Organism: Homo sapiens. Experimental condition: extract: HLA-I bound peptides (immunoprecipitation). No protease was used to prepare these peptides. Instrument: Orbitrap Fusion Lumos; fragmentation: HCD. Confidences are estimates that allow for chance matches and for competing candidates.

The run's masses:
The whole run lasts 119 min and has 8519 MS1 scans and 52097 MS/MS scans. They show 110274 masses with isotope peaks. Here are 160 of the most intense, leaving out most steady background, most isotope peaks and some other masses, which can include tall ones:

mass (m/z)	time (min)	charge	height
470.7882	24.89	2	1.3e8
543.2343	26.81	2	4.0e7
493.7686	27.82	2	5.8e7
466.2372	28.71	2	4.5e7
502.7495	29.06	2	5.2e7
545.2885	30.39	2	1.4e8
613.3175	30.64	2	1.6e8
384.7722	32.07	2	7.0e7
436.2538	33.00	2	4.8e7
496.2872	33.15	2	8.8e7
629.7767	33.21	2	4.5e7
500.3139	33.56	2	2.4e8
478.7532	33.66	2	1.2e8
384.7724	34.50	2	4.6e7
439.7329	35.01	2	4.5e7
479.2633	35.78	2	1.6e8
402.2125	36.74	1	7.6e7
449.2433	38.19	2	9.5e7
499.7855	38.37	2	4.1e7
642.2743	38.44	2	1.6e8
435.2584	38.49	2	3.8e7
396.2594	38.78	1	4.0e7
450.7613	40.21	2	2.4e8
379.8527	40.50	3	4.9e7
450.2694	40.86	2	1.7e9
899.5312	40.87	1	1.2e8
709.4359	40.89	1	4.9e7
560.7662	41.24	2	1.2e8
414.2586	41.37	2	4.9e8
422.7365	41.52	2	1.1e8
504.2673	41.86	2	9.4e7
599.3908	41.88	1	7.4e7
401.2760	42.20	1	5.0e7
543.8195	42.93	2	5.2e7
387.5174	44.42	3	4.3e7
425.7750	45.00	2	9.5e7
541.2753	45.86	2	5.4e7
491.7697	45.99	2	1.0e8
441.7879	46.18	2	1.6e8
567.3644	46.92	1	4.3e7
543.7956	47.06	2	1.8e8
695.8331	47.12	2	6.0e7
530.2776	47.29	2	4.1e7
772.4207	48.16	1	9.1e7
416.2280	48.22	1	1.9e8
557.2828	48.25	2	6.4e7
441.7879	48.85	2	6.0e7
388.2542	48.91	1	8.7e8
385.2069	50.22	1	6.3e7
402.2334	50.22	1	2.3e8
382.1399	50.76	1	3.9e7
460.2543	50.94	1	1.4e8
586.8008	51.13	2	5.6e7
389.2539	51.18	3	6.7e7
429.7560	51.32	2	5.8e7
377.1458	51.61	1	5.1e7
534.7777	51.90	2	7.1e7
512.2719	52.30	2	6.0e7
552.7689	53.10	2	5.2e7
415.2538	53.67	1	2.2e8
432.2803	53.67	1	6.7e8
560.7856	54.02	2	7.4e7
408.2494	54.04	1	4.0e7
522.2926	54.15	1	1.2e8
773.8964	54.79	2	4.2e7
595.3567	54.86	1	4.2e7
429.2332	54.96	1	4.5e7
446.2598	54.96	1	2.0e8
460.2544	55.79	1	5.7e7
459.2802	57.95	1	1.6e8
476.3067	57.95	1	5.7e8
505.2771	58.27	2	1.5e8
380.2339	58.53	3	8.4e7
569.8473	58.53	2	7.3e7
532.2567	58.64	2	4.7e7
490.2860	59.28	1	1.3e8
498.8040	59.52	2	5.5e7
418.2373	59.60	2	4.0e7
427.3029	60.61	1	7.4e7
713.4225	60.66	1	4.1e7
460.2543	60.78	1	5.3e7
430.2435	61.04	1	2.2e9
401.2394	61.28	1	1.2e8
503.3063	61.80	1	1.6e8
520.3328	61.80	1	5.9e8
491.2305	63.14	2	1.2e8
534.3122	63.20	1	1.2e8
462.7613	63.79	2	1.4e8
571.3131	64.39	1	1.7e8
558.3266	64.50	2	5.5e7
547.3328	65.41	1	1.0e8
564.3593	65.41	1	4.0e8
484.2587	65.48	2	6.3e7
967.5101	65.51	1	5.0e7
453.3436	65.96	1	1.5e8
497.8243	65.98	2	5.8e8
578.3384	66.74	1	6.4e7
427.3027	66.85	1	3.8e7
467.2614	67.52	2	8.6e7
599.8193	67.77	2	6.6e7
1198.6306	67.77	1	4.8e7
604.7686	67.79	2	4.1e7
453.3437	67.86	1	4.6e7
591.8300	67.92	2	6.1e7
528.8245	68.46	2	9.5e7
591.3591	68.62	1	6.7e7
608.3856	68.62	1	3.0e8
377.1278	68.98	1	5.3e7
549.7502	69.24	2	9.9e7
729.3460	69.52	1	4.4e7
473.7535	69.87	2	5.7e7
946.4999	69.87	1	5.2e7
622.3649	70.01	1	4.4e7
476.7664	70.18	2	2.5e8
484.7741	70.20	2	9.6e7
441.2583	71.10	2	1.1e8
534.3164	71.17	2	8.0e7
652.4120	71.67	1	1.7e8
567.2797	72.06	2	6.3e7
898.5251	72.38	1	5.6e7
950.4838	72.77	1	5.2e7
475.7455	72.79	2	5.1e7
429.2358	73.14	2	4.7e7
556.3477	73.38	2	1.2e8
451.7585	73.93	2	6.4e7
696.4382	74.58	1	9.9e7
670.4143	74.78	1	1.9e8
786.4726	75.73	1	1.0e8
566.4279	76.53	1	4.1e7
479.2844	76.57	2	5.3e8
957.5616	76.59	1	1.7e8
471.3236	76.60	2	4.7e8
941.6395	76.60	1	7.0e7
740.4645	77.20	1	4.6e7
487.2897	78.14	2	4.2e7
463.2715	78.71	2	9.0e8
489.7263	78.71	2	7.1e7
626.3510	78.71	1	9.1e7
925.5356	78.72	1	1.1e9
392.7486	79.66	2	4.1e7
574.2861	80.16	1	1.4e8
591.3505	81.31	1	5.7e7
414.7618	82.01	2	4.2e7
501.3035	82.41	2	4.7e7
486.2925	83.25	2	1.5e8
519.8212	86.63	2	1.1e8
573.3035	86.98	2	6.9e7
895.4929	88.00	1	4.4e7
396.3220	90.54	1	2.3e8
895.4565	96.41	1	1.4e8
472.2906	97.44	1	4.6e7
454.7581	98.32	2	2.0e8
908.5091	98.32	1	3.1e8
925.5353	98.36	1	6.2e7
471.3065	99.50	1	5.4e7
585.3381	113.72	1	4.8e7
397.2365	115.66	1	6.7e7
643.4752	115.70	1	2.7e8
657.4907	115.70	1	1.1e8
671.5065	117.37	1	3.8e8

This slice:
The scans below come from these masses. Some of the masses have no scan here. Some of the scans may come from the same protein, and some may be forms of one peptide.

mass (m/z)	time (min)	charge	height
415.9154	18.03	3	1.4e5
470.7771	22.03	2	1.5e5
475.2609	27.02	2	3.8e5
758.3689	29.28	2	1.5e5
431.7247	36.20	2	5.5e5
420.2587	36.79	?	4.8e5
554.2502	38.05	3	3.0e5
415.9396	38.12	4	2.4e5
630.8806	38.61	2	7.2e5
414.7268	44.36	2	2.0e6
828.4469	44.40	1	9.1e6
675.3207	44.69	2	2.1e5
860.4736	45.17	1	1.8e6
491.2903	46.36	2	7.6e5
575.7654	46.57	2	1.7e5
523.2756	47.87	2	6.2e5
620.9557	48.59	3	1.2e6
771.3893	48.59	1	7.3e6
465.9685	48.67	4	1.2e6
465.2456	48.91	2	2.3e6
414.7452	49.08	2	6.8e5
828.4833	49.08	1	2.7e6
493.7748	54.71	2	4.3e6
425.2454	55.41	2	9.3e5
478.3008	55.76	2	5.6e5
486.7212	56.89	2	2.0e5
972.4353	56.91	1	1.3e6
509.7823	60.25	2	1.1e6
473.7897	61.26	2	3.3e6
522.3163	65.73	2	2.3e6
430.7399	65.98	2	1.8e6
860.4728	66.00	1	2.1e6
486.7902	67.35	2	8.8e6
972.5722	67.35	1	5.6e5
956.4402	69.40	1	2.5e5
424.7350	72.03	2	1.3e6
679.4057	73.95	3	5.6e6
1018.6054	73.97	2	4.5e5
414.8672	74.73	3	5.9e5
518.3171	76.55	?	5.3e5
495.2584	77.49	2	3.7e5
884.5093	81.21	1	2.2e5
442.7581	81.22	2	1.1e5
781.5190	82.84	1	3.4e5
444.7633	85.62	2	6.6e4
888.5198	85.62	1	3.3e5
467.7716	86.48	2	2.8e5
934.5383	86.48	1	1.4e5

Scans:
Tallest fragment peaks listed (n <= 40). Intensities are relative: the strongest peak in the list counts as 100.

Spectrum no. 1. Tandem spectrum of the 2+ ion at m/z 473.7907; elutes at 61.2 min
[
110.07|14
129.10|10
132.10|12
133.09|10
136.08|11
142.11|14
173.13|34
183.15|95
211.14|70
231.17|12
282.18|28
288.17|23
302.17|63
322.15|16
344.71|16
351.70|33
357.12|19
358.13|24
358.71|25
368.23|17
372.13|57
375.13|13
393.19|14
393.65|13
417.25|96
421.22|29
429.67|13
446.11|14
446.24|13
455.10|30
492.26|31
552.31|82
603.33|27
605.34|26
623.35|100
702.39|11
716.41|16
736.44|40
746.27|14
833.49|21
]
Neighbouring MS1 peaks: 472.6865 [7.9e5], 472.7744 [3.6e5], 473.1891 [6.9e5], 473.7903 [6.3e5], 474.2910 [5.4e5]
Match: LPIAPSHVI
Posterior probability: 0.99
Annotation:
m/z 110.07: immonium H
m/z 132.10: y1
m/z 183.15: a2
m/z 211.14: b2
m/z 231.17: y2
m/z 282.18: internal PIA
m/z 322.15: internal PSH
m/z 358.71: b7²⁺
m/z 368.23: y3
m/z 393.19: internal APSH
m/z 417.25: y8²⁺
m/z 421.22: internal PSHV
m/z 552.31: y5
m/z 603.33: internal PIAPSH
m/z 605.34: y6-H2O
m/z 623.35: y6
m/z 716.41: b7
m/z 736.44: y7
m/z 833.49: y8

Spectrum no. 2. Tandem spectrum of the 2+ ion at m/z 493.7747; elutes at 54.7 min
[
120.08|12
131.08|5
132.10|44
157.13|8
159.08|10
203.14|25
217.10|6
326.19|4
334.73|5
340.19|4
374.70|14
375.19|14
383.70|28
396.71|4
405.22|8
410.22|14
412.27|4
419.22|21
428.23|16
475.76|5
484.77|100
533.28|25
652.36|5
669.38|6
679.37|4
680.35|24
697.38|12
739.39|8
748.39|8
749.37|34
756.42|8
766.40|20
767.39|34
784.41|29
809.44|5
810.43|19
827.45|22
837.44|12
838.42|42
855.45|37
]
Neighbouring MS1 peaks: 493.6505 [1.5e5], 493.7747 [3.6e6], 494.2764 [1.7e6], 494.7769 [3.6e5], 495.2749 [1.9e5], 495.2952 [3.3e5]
Match: QPRPAFSAI
Posterior probability: 0.90
Annotation:
m/z 120.08: immonium F
m/z 131.08: internal SA-CO
m/z 132.10: y1
m/z 159.08: internal SA
m/z 203.14: y2
m/z 340.19: b6-H2O²⁺
m/z 383.70: b7-H2O²⁺
m/z 428.23: b8²⁺
m/z 484.77: parent-H2O²⁺
m/z 533.28: b5-NH3
m/z 669.38: a6
m/z 679.37: b6-H2O
m/z 680.35: b6-NH3
m/z 697.38: b6
m/z 756.42: a7
m/z 766.40: b7-H2O
m/z 767.39: b7-NH3
m/z 784.41: b7
m/z 827.45: a8
m/z 837.44: b8-H2O
m/z 838.42: b8-NH3
m/z 855.45: b8

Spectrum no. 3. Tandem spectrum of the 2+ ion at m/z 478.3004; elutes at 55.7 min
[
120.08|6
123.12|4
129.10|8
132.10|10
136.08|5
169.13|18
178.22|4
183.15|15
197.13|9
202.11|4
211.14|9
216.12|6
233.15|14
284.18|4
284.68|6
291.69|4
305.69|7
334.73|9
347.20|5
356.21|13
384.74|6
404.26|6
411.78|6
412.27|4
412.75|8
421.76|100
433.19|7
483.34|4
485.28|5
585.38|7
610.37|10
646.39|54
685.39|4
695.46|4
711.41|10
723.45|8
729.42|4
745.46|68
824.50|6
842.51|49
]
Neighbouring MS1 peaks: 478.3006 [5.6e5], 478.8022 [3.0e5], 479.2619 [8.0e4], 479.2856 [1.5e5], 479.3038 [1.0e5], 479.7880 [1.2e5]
Match: LPVGRTVTI
Posterior probability: 0.99
Annotation:
m/z 132.10: y1
m/z 169.13: internal PV-CO
m/z 183.15: a2
m/z 197.13: internal PV
m/z 211.14: b2
m/z 233.15: y2
m/z 412.75: b8²⁺
m/z 421.76: y8²⁺
m/z 610.37: internal PVGRTV
m/z 646.39: y6
m/z 695.46: a7
m/z 723.45: b7
m/z 745.46: y7
m/z 824.50: b8
m/z 842.51: y8

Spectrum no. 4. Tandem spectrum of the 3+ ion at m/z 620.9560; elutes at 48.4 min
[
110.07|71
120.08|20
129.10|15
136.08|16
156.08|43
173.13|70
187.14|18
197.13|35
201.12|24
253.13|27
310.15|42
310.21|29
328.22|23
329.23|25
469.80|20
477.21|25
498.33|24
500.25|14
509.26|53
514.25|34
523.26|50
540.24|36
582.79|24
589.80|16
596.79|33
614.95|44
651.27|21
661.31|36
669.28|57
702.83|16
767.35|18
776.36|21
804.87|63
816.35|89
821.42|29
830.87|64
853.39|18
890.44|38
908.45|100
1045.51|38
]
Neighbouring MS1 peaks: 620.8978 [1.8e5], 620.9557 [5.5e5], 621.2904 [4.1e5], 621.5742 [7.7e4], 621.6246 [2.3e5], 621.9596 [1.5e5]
Match: SLSDRYVSHFETEGPH
Posterior probability: 0.99
Annotation:
m/z 110.07: immonium H
m/z 120.08: immonium F
m/z 136.08: immonium Y
m/z 156.08: y1
m/z 173.13: a2
m/z 201.12: b2
m/z 253.13: y2
m/z 310.15: y3
m/z 477.21: y8²⁺
m/z 514.25: b9-H2O²⁺
m/z 523.26: b9²⁺
m/z 540.24: y5
m/z 596.79: b10²⁺
m/z 614.95: parent-H2O³⁺
m/z 651.27: y6-H2O
m/z 661.31: b11²⁺
m/z 669.28: y6
m/z 702.83: b12-H2O²⁺
m/z 767.35: b13-H2O²⁺
m/z 776.36: b13²⁺
m/z 804.87: b14²⁺
m/z 816.35: y7
m/z 821.42: b7
m/z 830.87: y14²⁺
m/z 853.39: b15²⁺
m/z 890.44: b8-H2O
m/z 908.45: b8
m/z 1045.51: b9

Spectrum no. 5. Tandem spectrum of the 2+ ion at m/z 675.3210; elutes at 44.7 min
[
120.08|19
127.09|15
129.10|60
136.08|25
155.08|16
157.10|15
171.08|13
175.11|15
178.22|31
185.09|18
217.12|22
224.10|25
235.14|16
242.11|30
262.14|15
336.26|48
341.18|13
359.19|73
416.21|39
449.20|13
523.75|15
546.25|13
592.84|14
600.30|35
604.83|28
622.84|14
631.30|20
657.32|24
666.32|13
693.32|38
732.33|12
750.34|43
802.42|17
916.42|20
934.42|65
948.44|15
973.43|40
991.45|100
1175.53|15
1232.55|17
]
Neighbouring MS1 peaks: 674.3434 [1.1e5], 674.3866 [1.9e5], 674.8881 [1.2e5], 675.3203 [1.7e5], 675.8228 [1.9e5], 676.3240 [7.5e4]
Match: unknown

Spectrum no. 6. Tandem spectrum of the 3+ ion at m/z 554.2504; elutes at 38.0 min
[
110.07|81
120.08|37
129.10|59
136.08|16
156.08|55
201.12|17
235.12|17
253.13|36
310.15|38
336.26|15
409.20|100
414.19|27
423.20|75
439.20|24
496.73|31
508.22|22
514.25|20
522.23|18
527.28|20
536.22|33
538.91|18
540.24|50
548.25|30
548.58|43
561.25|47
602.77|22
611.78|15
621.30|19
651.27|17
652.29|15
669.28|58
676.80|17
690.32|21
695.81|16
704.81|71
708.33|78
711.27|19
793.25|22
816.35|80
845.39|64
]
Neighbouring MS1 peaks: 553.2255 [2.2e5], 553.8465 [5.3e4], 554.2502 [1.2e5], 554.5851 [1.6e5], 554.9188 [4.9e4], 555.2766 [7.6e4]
Relative to scan 4, this peptide measures about 200.12 Da lighter. Recurring here: scan 4's y1, y2, y3, y5, y6 and y7. Moved by the same mass, divided by the ion's charge: that scan's b7 to 621.30 (b5 here), b8 to 708.33 (b6 here), b9 to 845.39 (b7 here), b9²⁺ to 423.20 (b7²⁺ here), b10²⁺ to 496.73 (b8²⁺ here).
Match: SDRYVSHFETEGPH
Posterior probability: 0.99
Annotation:
m/z 110.07: immonium H
m/z 120.08: immonium F
m/z 136.08: immonium Y
m/z 156.08: y1
m/z 235.12: y2-H2O
m/z 253.13: y2
m/z 310.15: y3
m/z 414.19: b7-H2O²⁺
m/z 423.20: b7²⁺
m/z 439.20: y4
m/z 496.73: b8²⁺
m/z 522.23: b4
m/z 540.24: y5
m/z 548.25: parent-H2O³⁺
m/z 548.58: parent-H2O³⁺+i
m/z 561.25: b9²⁺
m/z 602.77: b10-H2O²⁺
m/z 611.78: b10²⁺
m/z 621.30: b5
m/z 651.27: y6-H2O
m/z 669.28: y6
m/z 690.32: b6-H2O
m/z 695.81: b12-H2O²⁺
m/z 704.81: b12²⁺
m/z 708.33: b6
m/z 816.35: y7
m/z 845.39: b7

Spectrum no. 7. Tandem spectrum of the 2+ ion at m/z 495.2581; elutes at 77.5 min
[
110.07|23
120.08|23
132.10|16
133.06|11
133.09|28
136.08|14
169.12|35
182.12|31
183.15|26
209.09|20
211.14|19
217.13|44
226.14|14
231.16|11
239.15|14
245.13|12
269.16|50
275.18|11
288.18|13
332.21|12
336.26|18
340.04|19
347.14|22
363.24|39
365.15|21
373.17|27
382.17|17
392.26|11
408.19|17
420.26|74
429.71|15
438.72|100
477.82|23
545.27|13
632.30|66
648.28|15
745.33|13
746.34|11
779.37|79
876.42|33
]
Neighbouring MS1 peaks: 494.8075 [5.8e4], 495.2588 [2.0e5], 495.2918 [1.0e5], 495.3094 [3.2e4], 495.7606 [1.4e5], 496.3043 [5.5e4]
Match: LPFSFEHI
Posterior probability: 0.99
Annotation:
m/z 110.07: immonium H
m/z 120.08: immonium F
m/z 132.10: y1
m/z 183.15: a2
m/z 211.14: b2
m/z 217.13: internal PF-CO
m/z 245.13: internal PF
m/z 269.16: y2
m/z 382.17: internal FSF
m/z 429.71: b7²⁺
m/z 438.72: y7²⁺
m/z 545.27: y4
m/z 632.30: y5
m/z 745.33: internal PFSFEH
m/z 779.37: y6
m/z 876.42: y7

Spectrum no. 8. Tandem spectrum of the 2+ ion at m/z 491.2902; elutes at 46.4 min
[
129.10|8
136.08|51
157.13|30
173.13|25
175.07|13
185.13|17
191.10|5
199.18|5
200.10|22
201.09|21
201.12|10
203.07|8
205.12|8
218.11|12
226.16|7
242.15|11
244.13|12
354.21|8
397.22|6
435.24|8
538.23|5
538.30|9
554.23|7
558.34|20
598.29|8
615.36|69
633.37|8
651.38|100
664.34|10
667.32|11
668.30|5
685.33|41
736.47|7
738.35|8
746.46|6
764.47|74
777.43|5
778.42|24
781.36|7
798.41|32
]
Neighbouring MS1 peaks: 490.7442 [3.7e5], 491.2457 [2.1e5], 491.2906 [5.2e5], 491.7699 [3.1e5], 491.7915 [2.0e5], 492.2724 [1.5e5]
Match: KPQPSILQA
Posterior probability: 0.99
Annotation:
m/z 200.10: y2-H2O
m/z 201.09: y2-NH3
m/z 218.11: y2
m/z 226.16: b2
m/z 354.21: b3
m/z 538.30: b5
m/z 633.37: b6-H2O
m/z 651.38: b6
m/z 736.47: a7
m/z 746.46: b7-H2O
m/z 764.47: b7

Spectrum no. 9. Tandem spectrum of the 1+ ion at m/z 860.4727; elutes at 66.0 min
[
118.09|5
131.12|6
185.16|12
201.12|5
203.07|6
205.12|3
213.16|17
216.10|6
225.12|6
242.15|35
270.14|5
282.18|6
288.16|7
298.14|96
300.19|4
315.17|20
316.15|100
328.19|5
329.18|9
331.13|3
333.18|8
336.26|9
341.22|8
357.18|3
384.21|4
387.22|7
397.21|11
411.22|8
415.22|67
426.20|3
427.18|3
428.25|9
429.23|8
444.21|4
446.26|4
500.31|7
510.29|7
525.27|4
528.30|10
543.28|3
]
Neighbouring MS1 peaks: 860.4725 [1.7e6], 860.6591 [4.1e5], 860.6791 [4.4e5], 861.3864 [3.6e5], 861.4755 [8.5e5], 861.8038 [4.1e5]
Match: DSIVLQSV
Posterior probability: 0.95
Annotation:
m/z 118.09: y1
m/z 185.16: internal IV-CO
m/z 201.12: internal SI
m/z 203.07: b2
m/z 205.12: y2
m/z 213.16: internal IV
m/z 216.10: internal QS
m/z 242.15: internal LQ
m/z 282.18: internal SIV-H2O
m/z 288.16: a3
m/z 300.19: internal SIV
m/z 315.17: y3-H2O
m/z 316.15: b3
m/z 329.18: internal LQS
m/z 333.18: y3
m/z 341.22: internal VLQ
m/z 387.22: a4
m/z 397.21: b4-H2O
m/z 415.22: b4
m/z 428.25: y4-H2O
m/z 429.23: y4-NH3
m/z 446.26: y4
m/z 500.31: a5
m/z 510.29: b5-H2O
m/z 528.30: b5

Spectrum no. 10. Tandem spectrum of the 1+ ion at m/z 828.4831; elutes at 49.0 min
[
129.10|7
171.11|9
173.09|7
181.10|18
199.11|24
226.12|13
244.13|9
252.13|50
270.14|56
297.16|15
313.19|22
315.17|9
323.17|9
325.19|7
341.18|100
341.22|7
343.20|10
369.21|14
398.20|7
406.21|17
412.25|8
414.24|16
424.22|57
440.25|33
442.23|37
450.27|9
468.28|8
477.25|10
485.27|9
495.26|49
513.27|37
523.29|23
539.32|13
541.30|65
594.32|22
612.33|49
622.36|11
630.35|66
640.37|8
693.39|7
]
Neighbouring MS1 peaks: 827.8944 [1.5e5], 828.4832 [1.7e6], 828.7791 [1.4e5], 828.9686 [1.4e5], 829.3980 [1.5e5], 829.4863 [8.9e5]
Match: VVPTAATAV
Posterior probability: 0.95
Annotation:
m/z 171.11: y2-H2O
m/z 226.12: internal TAA-H2O
m/z 244.13: internal TAA
m/z 252.13: internal PTA-H2O
m/z 270.14: internal PTA
m/z 315.17: internal AATA
m/z 341.18: internal PTAA
m/z 343.20: y4-H2O
m/z 369.21: internal VPTA
m/z 414.24: y5-H2O
m/z 442.23: internal PTAAT
m/z 450.27: b5-H2O
m/z 468.28: b5
m/z 513.27: internal PTAATA
m/z 539.32: b6
m/z 612.33: y7-H2O
m/z 622.36: b7-H2O
m/z 630.35: y7
m/z 640.37: b7
m/z 693.39: b8-H2O

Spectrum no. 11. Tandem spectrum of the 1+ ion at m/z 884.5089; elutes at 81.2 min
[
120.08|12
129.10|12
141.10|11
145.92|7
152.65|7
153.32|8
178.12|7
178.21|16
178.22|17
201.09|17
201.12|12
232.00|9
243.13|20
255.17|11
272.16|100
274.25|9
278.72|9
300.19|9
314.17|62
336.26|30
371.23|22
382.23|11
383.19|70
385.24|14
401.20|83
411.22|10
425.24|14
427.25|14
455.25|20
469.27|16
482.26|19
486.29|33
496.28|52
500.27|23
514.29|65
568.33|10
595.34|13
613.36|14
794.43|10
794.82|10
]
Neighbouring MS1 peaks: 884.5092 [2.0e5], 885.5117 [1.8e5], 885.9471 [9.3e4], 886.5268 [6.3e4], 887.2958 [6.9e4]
Match: SLAELVPGV
Posterior probability: 0.99
Annotation:
m/z 201.09: internal AE
m/z 201.12: b2
m/z 243.13: internal EL
m/z 272.16: b3
m/z 314.17: internal LAE
m/z 371.23: y4
m/z 383.19: b4-H2O
m/z 401.20: b4
m/z 427.25: internal LAEL
m/z 486.29: a5
m/z 496.28: b5-H2O
m/z 514.29: b5
m/z 595.34: b6-H2O
m/z 613.36: b6

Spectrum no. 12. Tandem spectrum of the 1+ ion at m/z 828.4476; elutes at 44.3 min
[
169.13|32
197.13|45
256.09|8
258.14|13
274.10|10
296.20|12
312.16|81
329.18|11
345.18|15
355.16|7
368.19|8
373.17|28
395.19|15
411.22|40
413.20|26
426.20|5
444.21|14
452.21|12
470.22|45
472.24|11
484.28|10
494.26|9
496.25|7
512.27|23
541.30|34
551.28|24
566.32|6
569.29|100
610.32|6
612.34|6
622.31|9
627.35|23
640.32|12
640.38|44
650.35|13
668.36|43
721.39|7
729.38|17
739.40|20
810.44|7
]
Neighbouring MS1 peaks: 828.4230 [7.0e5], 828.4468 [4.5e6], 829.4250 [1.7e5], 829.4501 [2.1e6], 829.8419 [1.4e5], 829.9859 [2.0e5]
Match: VPVDTGVAA
Posterior probability: 0.99
Annotation:
m/z 169.13: a2
m/z 197.13: b2
m/z 256.09: internal DTG-H2O
m/z 258.14: internal TGV
m/z 274.10: internal DTG
m/z 296.20: b3
m/z 312.16: internal PVD
m/z 329.18: internal TGVA
m/z 373.17: internal VDTG
m/z 411.22: b4
m/z 413.20: internal PVDT
m/z 470.22: internal PVDTG
m/z 484.28: a5
m/z 494.26: b5-H2O
m/z 512.27: b5
m/z 541.30: a6
m/z 551.28: b6-H2O
m/z 569.29: b6
m/z 650.35: b7-H2O
m/z 668.36: b7
m/z 721.39: b8-H2O
m/z 729.38: y8
m/z 739.40: b8
m/z 810.44: parent-H2O

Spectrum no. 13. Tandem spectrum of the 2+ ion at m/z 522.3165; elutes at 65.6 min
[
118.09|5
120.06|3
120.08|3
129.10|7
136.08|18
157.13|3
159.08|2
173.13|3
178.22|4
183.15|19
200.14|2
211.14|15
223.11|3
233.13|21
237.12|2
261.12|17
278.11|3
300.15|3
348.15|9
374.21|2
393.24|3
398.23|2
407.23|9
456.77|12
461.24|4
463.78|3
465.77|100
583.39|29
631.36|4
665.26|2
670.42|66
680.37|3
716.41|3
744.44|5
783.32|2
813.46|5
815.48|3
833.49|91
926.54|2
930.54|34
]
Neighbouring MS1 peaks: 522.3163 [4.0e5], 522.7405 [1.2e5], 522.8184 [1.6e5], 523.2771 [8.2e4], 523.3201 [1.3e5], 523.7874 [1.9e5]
Match: LPYSPRVLV
Posterior probability: 0.99
Annotation:
m/z 118.09: y1
m/z 136.08: immonium Y
m/z 183.15: a2
m/z 211.14: b2
m/z 233.13: internal PY-CO
m/z 261.12: internal PY
m/z 348.15: internal PYS
m/z 374.21: b3
m/z 398.23: b7-H2O²⁺
m/z 407.23: b7²⁺
m/z 456.77: y8-H2O²⁺
m/z 461.24: b4
m/z 463.78: b8²⁺
m/z 465.77: y8²⁺
m/z 583.39: y5
m/z 670.42: y6
m/z 813.46: b7
m/z 815.48: y7-H2O
m/z 833.49: y7
m/z 926.54: b8
m/z 930.54: y8

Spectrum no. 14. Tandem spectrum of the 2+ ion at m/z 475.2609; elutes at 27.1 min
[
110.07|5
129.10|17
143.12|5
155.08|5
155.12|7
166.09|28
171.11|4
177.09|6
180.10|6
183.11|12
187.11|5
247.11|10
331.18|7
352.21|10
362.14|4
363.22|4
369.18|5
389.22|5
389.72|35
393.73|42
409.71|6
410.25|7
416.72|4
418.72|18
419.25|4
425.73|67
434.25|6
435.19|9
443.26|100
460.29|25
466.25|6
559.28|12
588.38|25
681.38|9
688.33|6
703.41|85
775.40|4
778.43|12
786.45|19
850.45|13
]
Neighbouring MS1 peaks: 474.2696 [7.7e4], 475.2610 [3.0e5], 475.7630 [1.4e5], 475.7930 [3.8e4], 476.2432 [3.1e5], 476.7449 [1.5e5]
Match: VM(ox)DKTRAL
Posterior probability: 0.99
Annotation:
m/z 183.11: b2-CH4SO
m/z 247.11: b2
m/z 352.21: y6²⁺
m/z 362.14: b3
m/z 393.73: y7-CH4SO²⁺
m/z 409.71: b7²⁺
m/z 416.72: y7-H2O²⁺
m/z 425.73: y7²⁺
m/z 443.26: y4-NH3
m/z 460.29: y4
m/z 466.25: parent-H2O²⁺
m/z 588.38: y5
m/z 703.41: y6
m/z 786.45: y7-CH4SO
m/z 850.45: y7

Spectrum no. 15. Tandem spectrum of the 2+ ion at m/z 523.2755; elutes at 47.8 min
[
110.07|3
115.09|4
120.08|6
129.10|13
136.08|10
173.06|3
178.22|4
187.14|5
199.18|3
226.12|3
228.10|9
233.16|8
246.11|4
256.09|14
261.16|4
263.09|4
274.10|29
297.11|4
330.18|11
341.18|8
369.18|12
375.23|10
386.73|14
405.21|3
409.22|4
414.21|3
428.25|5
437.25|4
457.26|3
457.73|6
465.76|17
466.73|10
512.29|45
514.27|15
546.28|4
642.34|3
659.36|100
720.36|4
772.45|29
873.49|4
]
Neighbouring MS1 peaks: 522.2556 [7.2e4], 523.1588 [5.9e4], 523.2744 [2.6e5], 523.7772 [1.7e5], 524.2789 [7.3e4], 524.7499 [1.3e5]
Match: DGTIFHRSI
Posterior probability: 0.99
Annotation:
m/z 110.07: immonium H
m/z 120.08: immonium F
m/z 173.06: b2
m/z 233.16: internal IF-CO
m/z 246.11: a3
m/z 256.09: b3-H2O
m/z 261.16: internal IF
m/z 274.10: b3
m/z 330.18: y5²⁺
m/z 369.18: b4-H2O
m/z 375.23: y3
m/z 386.73: y6²⁺
m/z 405.21: b7-H2O²⁺
m/z 414.21: b7²⁺
m/z 428.25: y7-H2O²⁺
m/z 437.25: y7²⁺
m/z 457.73: b8²⁺
m/z 465.76: y8²⁺
m/z 512.29: y4
m/z 514.27: parent-H2O²⁺
m/z 642.34: y5-NH3
m/z 659.36: y5
m/z 772.45: y6
m/z 873.49: y7

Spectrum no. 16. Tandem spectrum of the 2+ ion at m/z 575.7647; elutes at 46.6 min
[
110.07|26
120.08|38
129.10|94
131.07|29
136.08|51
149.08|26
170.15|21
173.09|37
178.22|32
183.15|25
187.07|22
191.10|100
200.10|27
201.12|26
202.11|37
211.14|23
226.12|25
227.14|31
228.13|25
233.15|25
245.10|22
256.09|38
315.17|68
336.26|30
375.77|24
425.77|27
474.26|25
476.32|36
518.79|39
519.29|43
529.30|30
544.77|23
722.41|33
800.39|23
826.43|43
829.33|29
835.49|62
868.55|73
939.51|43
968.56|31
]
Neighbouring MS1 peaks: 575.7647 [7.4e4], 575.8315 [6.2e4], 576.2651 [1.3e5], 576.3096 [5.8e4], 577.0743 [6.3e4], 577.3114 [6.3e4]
Match: unidentified

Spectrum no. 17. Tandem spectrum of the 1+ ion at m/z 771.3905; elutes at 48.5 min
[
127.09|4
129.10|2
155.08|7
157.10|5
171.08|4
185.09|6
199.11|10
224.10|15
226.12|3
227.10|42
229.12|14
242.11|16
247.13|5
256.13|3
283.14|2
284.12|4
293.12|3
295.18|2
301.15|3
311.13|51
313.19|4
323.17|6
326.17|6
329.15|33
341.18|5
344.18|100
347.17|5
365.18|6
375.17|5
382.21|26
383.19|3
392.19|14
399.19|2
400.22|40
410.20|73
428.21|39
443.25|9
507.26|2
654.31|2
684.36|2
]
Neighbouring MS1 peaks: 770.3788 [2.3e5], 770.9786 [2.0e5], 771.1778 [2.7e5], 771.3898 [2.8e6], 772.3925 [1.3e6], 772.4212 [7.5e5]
Match: SPGSVPEV
Posterior probability: 0.99
Annotation:
m/z 127.09: internal PG-CO
m/z 155.08: internal PG
m/z 157.10: a2
m/z 185.09: b2
m/z 199.11: internal PE-CO
m/z 227.10: internal PE
m/z 229.12: y2-H2O
m/z 242.11: b3
m/z 247.13: y2
m/z 301.15: a4
m/z 311.13: b4-H2O
m/z 326.17: y3-H2O
m/z 329.15: b4
m/z 341.18: internal PGSV
m/z 344.18: y3
m/z 400.22: a5
m/z 410.20: b5-H2O
m/z 428.21: b5
m/z 443.25: y4
m/z 507.26: b6-H2O
m/z 654.31: b7
m/z 684.36: y7

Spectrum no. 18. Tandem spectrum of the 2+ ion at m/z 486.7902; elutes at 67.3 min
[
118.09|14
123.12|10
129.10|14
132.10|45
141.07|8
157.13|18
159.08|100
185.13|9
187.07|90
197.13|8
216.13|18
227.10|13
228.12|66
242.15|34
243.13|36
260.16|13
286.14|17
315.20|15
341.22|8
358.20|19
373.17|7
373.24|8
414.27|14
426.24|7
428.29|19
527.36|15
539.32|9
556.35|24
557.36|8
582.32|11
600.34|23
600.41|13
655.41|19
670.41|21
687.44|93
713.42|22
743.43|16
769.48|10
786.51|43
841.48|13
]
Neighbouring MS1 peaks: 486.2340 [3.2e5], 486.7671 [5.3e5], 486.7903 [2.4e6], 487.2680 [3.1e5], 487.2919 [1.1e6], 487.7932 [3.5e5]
Match: DAVSKVLQI
Posterior probability: 0.99
Annotation:
m/z 132.10: y1
m/z 159.08: a2
m/z 187.07: b2
m/z 216.13: internal SK
m/z 242.15: y2-H2O
m/z 243.13: y2-NH3
m/z 260.16: y2
m/z 286.14: b3
m/z 315.20: internal VSK
m/z 341.22: internal VLQ
m/z 373.17: b4
m/z 373.24: y3
m/z 414.27: internal VSKV
m/z 428.29: internal SKVL
m/z 582.32: b6-H2O
m/z 600.34: b6
m/z 600.41: y5
m/z 670.41: y6-NH3
m/z 687.44: y6
m/z 713.42: b7
m/z 769.48: y7-NH3
m/z 786.51: y7
m/z 841.48: b8

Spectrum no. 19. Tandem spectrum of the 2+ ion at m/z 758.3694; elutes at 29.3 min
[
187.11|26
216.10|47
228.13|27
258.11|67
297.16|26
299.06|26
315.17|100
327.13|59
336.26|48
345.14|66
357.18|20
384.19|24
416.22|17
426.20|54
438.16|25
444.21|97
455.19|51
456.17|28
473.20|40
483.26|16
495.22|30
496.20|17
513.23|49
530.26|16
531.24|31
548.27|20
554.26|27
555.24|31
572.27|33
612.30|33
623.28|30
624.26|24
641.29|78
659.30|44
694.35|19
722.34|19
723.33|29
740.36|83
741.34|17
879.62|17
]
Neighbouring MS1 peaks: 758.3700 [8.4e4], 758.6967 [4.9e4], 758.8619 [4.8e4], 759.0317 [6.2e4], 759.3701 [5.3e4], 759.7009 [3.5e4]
Match: no peptide assigned

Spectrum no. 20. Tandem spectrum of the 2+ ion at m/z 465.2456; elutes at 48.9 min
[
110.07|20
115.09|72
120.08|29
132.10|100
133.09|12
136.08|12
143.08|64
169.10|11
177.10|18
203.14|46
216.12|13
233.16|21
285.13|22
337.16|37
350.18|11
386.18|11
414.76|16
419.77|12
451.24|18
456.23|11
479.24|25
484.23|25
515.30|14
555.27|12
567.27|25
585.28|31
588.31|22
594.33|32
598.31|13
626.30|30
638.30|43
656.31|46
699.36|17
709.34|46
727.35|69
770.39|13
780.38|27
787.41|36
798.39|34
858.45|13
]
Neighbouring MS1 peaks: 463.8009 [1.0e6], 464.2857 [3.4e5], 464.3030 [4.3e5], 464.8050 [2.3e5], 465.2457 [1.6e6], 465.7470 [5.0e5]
Match: AAAQHFTAL
Posterior probability: 0.99
Annotation:
m/z 110.07: immonium H
m/z 115.09: a2
m/z 120.08: immonium F
m/z 132.10: y1
m/z 143.08: b2
m/z 203.14: y2
m/z 285.13: internal HF
m/z 337.16: internal AQH
m/z 386.18: internal HFT
m/z 451.24: a5
m/z 479.24: b5
m/z 484.23: internal AQHF
m/z 588.31: y5
m/z 598.31: a6
m/z 626.30: b6
m/z 699.36: a7
m/z 709.34: b7-H2O
m/z 727.35: b7
m/z 770.39: a8
m/z 780.38: b8-H2O
m/z 787.41: y7
m/z 798.39: b8
m/z 858.45: y8

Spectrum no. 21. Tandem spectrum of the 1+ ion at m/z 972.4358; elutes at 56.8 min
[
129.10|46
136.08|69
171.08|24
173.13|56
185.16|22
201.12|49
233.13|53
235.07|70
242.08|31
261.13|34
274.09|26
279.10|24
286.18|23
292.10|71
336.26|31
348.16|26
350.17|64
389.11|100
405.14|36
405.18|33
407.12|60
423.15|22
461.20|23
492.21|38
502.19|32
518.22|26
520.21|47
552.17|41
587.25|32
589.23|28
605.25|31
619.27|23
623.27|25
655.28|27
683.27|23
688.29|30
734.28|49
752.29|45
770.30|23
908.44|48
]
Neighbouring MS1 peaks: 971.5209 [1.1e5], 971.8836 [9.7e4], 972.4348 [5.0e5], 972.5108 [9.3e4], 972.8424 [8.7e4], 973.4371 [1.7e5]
Match: SLYDGSM(ox)LA
Posterior probability: 0.90
Annotation:
m/z 136.08: immonium Y
m/z 173.13: a2
m/z 201.12: b2
m/z 274.09: internal GSM(ox)-H2O
m/z 286.18: y3-CH4SO
m/z 292.10: internal GSM(ox)
m/z 348.16: internal SM(ox)L
m/z 350.17: y3
m/z 405.18: internal GSM(ox)L
m/z 407.12: internal DGSM(ox)
m/z 423.15: internal YDGS
m/z 461.20: b4-H2O
m/z 518.22: b5-H2O
m/z 605.25: b6-H2O
m/z 623.27: b6
m/z 752.29: b7-H2O
m/z 770.30: b7
m/z 908.44: parent-CH4SO

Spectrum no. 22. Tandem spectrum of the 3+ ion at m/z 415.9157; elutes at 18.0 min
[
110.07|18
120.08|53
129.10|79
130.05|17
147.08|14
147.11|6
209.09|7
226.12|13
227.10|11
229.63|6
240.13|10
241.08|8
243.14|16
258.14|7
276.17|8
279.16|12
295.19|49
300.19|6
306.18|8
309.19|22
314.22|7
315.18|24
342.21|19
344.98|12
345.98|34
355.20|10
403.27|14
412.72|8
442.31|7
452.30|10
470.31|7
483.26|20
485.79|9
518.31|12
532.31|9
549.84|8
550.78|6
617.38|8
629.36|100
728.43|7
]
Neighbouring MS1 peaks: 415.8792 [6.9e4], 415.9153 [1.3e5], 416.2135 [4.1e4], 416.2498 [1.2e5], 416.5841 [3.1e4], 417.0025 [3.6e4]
Match: FKNKVPEKQK
Posterior probability: 0.99
Annotation:
m/z 120.08: immonium F
m/z 129.10: y1-H2O
m/z 147.11: y1
m/z 209.09: internal PE-H2O
m/z 227.10: internal PE
m/z 243.14: internal KN
m/z 258.14: y2-NH3
m/z 276.17: b2
m/z 300.19: b5-H2O²⁺
m/z 306.18: y5-H2O²⁺
m/z 309.19: b5²⁺
m/z 315.18: y5²⁺
m/z 342.21: internal NKV
m/z 355.20: internal PEK
m/z 403.27: y3
m/z 470.31: internal KNKV
m/z 483.26: internal PEKQ
m/z 485.79: y8²⁺
m/z 518.31: b4
m/z 532.31: y4
m/z 549.84: y9²⁺
m/z 617.38: b5
m/z 629.36: y5
m/z 728.43: y6

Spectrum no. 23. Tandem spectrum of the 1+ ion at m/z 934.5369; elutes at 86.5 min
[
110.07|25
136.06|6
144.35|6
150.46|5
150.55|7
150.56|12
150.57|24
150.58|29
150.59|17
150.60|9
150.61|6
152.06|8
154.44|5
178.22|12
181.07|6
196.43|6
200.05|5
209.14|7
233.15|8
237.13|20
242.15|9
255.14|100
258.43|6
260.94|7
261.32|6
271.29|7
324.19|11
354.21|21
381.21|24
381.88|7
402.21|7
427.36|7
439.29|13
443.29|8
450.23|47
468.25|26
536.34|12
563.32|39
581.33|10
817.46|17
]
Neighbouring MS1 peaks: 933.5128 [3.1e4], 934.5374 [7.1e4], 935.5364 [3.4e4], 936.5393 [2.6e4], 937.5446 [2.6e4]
Match: (pyro)-QVLGSLVHV
Posterior probability: 0.99
Annotation:
m/z 110.07: immonium H
m/z 237.13: y2-H2O
m/z 255.14: y2
m/z 324.19: b3
m/z 354.21: y3
m/z 381.21: b4
m/z 450.23: b5-H2O
m/z 468.25: b5
m/z 563.32: b6-H2O
m/z 581.33: b6
m/z 817.46: b8

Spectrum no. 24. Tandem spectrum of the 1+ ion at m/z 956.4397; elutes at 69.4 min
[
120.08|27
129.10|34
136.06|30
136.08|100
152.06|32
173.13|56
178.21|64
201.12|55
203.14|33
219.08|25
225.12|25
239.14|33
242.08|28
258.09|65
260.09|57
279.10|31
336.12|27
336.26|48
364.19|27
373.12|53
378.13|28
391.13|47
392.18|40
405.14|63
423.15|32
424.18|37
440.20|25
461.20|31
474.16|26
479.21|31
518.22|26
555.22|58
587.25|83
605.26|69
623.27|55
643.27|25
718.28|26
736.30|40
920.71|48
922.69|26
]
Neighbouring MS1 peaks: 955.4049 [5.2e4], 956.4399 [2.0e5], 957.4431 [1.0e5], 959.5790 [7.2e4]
Match: SLYDGSMLA
Posterior probability: 0.99
Annotation:
m/z 136.08: immonium Y
m/z 173.13: a2
m/z 201.12: b2
m/z 203.14: y2
m/z 242.08: internal DGS-H2O
m/z 260.09: internal DGS
m/z 336.12: internal YDG
m/z 364.19: b3
m/z 391.13: internal DGSM
m/z 392.18: internal LYD
m/z 423.15: internal YDGS
m/z 461.20: b4-H2O
m/z 479.21: b4
m/z 518.22: b5-H2O
m/z 605.26: b6-H2O
m/z 623.27: b6
m/z 736.30: b7-H2O

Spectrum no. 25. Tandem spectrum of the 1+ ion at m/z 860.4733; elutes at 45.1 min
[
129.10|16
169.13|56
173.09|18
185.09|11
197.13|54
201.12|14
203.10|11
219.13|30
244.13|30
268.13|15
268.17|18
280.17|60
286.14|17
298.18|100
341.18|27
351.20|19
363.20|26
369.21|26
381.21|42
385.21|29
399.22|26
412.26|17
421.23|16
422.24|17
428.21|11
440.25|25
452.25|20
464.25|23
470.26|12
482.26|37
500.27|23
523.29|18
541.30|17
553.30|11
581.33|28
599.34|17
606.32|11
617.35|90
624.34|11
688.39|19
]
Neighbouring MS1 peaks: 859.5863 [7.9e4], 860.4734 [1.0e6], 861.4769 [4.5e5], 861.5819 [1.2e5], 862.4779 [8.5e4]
Match: TAAPVTTTV
Posterior probability: 0.99
Annotation:
m/z 173.09: b2
m/z 201.12: y2-H2O
m/z 219.13: y2
m/z 244.13: b3
m/z 268.17: internal APV
m/z 280.17: internal PVT-H2O
m/z 298.18: internal PVT
m/z 341.18: b4
m/z 369.21: internal APVT
m/z 399.22: internal PVTT
m/z 412.26: a5
m/z 421.23: y4
m/z 422.24: b5-H2O
m/z 440.25: b5
m/z 500.27: internal PVTTT
m/z 523.29: b6-H2O
m/z 541.30: b6
m/z 599.34: y6-H2O
m/z 617.35: y6
m/z 624.34: b7-H2O
m/z 688.39: y7

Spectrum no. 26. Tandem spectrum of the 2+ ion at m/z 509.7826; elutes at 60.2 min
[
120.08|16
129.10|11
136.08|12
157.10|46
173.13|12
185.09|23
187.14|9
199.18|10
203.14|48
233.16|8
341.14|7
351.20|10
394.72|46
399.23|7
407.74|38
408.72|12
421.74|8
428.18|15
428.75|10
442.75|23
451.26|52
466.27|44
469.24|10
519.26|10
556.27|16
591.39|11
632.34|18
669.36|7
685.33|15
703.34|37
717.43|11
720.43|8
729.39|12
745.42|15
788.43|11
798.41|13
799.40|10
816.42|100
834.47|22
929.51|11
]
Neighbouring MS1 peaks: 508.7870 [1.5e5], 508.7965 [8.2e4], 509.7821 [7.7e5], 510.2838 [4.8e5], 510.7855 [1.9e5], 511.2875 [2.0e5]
Match: SPNEKFLLA
Posterior probability: 0.99
Annotation:
m/z 120.08: immonium F
m/z 157.10: a2
m/z 185.09: b2
m/z 203.14: y2
m/z 341.14: internal PNE
m/z 408.72: b7²⁺
m/z 428.18: b4
m/z 466.27: y8²⁺
m/z 469.24: internal PNEK
m/z 519.26: internal NEKF
m/z 556.27: b5
m/z 591.39: y5
m/z 685.33: b6-H2O
m/z 703.34: b6
m/z 720.43: y6
m/z 729.39: internal PNEKFL
m/z 788.43: a7
m/z 798.41: b7-H2O
m/z 799.40: b7-NH3
m/z 816.42: b7
m/z 834.47: y7
m/z 929.51: b8

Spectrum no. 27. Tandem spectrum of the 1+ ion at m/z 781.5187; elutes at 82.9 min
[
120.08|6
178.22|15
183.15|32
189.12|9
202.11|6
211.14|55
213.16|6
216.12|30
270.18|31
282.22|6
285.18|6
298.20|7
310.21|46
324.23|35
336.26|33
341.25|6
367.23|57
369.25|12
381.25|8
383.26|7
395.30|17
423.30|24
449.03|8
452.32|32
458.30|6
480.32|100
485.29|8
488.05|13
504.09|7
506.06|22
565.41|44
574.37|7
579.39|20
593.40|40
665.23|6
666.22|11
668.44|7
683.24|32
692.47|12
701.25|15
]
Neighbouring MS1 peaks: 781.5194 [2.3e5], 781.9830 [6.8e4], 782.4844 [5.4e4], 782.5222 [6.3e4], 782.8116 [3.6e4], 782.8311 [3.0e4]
Match: IPIVGIVA
Posterior probability: 0.90
Annotation:
m/z 183.15: a2
m/z 189.12: y2
m/z 211.14: b2
m/z 270.18: internal IVG
m/z 310.21: internal PIV
m/z 324.23: b3
m/z 367.23: internal PIVG
m/z 369.25: internal VGIV
m/z 383.26: internal IVGI
m/z 395.30: a4
m/z 423.30: b4
m/z 452.32: a5
m/z 458.30: y5
m/z 480.32: b5
m/z 565.41: a6
m/z 579.39: internal PIVGIV
m/z 593.40: b6
m/z 668.44: y7
m/z 692.47: b7

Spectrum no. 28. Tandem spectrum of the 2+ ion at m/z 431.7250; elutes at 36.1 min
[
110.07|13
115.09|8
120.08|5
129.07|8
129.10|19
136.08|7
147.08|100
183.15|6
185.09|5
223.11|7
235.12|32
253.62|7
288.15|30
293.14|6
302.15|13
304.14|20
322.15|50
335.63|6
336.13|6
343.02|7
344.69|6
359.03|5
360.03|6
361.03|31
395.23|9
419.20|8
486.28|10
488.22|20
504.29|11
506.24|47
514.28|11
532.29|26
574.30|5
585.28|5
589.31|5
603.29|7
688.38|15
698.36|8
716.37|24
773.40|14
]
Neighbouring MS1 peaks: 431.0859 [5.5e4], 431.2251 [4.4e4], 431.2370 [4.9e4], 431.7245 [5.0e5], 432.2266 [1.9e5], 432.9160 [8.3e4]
Match: SPHPSPLGA
Posterior probability: 0.99
Annotation:
m/z 110.07: immonium H
m/z 129.07: y2-H2O
m/z 147.08: y2
m/z 185.09: b2
m/z 235.12: internal PH
m/z 253.62: b5²⁺
m/z 293.14: b6-H2O²⁺
m/z 302.15: b6²⁺
m/z 304.14: b3-H2O
m/z 322.15: b3
m/z 395.23: internal PSPL
m/z 419.20: b4
m/z 488.22: b5-H2O
m/z 506.24: b5
m/z 585.28: b6-H2O
m/z 603.29: b6
m/z 688.38: a7
m/z 698.36: b7-H2O
m/z 716.37: b7
m/z 773.40: b8

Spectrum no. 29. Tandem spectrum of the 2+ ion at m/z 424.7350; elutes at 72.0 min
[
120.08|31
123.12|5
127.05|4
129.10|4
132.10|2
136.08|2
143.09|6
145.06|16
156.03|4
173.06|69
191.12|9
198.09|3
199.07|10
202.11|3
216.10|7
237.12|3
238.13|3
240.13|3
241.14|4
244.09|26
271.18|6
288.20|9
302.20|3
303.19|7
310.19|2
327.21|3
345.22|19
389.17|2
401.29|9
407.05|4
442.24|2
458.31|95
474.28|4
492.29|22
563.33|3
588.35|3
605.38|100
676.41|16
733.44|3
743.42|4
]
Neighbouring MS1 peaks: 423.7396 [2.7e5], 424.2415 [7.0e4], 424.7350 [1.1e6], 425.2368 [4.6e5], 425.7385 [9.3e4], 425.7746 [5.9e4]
Match: DGAFGIRI
Posterior probability: 0.99
Annotation:
m/z 120.08: immonium F
m/z 132.10: y1
m/z 145.06: a2
m/z 173.06: b2
m/z 216.10: a3
m/z 244.09: b3
m/z 271.18: y2-NH3
m/z 288.20: y2
m/z 303.19: y5²⁺
m/z 327.21: internal GIR
m/z 401.29: y3
m/z 458.31: y4
m/z 474.28: internal FGIR
m/z 588.35: y5-NH3
m/z 605.38: y5
m/z 676.41: y6
m/z 733.44: y7

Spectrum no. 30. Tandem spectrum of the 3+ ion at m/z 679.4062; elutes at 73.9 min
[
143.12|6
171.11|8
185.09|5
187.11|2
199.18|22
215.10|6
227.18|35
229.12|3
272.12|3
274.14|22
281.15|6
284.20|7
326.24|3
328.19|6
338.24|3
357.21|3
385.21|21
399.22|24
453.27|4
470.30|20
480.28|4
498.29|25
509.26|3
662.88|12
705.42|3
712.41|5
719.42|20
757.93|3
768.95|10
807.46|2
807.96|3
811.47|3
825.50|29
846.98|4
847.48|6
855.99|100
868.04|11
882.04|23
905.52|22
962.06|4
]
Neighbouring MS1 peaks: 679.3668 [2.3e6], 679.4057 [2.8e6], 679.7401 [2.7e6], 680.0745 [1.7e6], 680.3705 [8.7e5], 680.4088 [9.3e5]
Match: LLVPVGPRPPRGPLAELPSA
Posterior probability: 0.90
Annotation:
m/z 185.09: internal PS
m/z 199.18: a2
m/z 227.18: b2
m/z 274.14: y3
m/z 326.24: b3
m/z 757.93: y15²⁺
m/z 807.46: y16²⁺
m/z 807.96: y16²⁺+i
m/z 825.50: b16²⁺
m/z 846.98: y17-H2O²⁺
m/z 847.48: y17-NH3²⁺
m/z 855.99: y17²⁺
m/z 882.04: b17²⁺
m/z 905.52: y18²⁺
m/z 962.06: y19²⁺

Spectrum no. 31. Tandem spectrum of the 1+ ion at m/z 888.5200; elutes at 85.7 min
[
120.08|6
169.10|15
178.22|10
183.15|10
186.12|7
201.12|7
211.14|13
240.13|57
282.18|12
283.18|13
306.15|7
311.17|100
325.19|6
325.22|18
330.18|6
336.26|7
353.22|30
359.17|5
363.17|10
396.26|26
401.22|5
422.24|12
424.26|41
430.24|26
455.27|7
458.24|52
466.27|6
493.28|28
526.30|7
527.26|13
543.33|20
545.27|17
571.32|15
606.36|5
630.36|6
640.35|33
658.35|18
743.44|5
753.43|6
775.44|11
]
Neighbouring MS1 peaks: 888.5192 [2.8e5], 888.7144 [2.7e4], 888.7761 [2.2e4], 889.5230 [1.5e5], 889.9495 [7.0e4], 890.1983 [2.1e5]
Match: IPAAAFSLV
Posterior probability: 0.99
Annotation:
m/z 120.08: immonium F
m/z 183.15: a2
m/z 211.14: b2
m/z 240.13: internal PAA
m/z 282.18: b3
m/z 306.15: internal AFS
m/z 311.17: internal PAAA
m/z 325.22: a4
m/z 353.22: b4
m/z 396.26: a5
m/z 424.26: b5
m/z 458.24: internal PAAAF
m/z 543.33: a6
m/z 545.27: internal PAAAFS
m/z 571.32: b6
m/z 630.36: a7
m/z 640.35: b7-H2O
m/z 658.35: b7
m/z 753.43: b8-H2O
m/z 775.44: y8

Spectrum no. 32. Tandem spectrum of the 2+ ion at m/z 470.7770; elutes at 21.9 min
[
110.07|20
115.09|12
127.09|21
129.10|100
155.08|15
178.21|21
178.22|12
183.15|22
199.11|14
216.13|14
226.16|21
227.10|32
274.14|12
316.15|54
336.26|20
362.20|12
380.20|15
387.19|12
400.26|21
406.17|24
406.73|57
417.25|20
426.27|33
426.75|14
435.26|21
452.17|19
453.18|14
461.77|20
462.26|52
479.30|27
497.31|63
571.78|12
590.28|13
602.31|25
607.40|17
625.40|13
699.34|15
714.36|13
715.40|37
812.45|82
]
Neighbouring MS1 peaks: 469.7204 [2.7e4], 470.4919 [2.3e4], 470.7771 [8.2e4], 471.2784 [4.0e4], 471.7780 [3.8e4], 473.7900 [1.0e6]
Match: KPLSKAPEA
Posterior probability: 0.99
Annotation:
m/z 199.11: internal PE-CO
m/z 216.13: internal SK
m/z 226.16: b2
m/z 227.10: internal PE
m/z 316.15: y3
m/z 387.19: y4
m/z 400.26: internal LSKA
m/z 406.73: y8²⁺
m/z 417.25: b8-H2O²⁺
m/z 426.27: b4
m/z 461.77: parent-H2O²⁺
m/z 462.26: parent-NH3²⁺
m/z 497.31: internal PLSKA
m/z 602.31: y6
m/z 607.40: b6-H2O
m/z 625.40: b6
m/z 715.40: y7
m/z 812.45: y8

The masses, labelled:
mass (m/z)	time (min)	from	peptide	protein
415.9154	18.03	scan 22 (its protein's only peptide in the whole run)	FKNKVPEKQK	COX7A2 (or a close relative) (rests on one peptide)
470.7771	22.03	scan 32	KPLSKAPEA	NAV1
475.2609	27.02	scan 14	VM(ox)DKTRAL	CASP1 (or a close relative)
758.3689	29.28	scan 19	not assigned	-
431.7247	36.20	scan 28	SPHPSPLGA	SMARCA2
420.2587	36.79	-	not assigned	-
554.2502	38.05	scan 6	SDRYVSHFETEGPH	C4B (or a close relative)
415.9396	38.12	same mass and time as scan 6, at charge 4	SDRYVSHFETEGPH	C4B (or a close relative)
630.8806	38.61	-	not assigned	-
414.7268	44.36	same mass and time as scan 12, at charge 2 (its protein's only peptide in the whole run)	VPVDTGVAA	TPD52L2 (rests on one peptide)
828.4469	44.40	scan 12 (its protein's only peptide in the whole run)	VPVDTGVAA	TPD52L2 (rests on one peptide)
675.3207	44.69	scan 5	not assigned	-
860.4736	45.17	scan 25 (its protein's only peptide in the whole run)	TAAPVTTTV	SREBF1 (rests on one peptide)
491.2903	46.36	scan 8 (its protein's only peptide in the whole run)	KPQPSILQA	SCAF8 (rests on one peptide)
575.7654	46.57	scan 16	not assigned	-
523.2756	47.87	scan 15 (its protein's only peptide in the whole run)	DGTIFHRSI	PPIL2 (rests on one peptide)
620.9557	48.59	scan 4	SLSDRYVSHFETEGPH	C4B (or a close relative)
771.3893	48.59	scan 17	SPGSVPEV	C4B (or a close relative)
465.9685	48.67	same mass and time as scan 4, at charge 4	SLSDRYVSHFETEGPH	C4B (or a close relative)
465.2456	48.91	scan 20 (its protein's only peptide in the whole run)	AAAQHFTAL	SHROOM2 (rests on one peptide)
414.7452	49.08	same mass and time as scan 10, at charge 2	VVPTAATAV	C4B
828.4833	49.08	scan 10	VVPTAATAV	C4B
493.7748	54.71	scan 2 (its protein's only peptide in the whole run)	QPRPAFSAI	C1QA (rests on one peptide)
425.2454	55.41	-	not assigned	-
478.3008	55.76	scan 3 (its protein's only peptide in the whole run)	LPVGRTVTI	PNPLA4 (rests on one peptide)
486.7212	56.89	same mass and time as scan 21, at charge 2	SLYDGSM(ox)LA	CES2
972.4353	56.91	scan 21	SLYDGSM(ox)LA	CES2
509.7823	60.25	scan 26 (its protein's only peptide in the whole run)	SPNEKFLLA	ELP2 (rests on one peptide)
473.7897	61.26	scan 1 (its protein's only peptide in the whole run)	LPIAPSHVI	RBM33 (rests on one peptide)
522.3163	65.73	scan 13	LPYSPRVLV	CLN3
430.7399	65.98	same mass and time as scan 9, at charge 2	DSIVLQSV	SMARCA2 (or a close relative)
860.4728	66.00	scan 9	DSIVLQSV	SMARCA2 (or a close relative)
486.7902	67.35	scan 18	DAVSKVLQI	C4B (or a close relative)
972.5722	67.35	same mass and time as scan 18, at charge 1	DAVSKVLQI	C4B (or a close relative)
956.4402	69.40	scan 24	SLYDGSMLA	CES2
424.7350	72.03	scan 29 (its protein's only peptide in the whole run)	DGAFGIRI	XPNPEP1 (rests on one peptide)
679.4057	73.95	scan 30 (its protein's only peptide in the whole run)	LLVPVGPRPPRGPLAELPSA	TNKS1BP1 (rests on one peptide)
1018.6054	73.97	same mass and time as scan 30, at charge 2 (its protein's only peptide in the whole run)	LLVPVGPRPPRGPLAELPSA	TNKS1BP1 (rests on one peptide)
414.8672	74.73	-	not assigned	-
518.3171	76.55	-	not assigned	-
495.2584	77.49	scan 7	LPFSFEHI	ATP6V0A1
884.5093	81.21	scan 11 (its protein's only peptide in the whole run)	SLAELVPGV	IFT140 (rests on one peptide)
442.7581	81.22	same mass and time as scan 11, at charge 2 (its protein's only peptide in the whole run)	SLAELVPGV	IFT140 (rests on one peptide)
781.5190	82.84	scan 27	IPIVGIVA	HLA-F
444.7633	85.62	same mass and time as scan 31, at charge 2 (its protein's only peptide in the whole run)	IPAAAFSLV	MAP3K14 (rests on one peptide)
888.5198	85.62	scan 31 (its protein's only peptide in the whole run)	IPAAAFSLV	MAP3K14 (rests on one peptide)
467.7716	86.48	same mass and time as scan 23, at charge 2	(pyro)-QVLGSLVHV	CES2
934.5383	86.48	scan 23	(pyro)-QVLGSLVHV	CES2

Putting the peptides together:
- Scans 4, 6, 10, 17 and 18: 5 peptides of Complement C4-B (C4B, P0C0L5). These scans cover residues 411-418, 901-909, 925-933 and 1506-1521 of its 1744 residues. 4 of the peptides could also come from a close relative.
- Scans 9 and 28: 2 peptides of SWI/SNF-related matrix-associated actin-dependent regulator of chromatin subfamily A member 2 (SMARCA2, P51531). These scans cover residues 122-130 and 1491-1498 of its 1590 residues. 1 of the peptides could also come from a close relative.
- Scans 21, 23 and 24: 2 peptides of Cocaine esterase (CES2, O00748). These scans cover residues 40-48 and 157-165 of its 559 residues.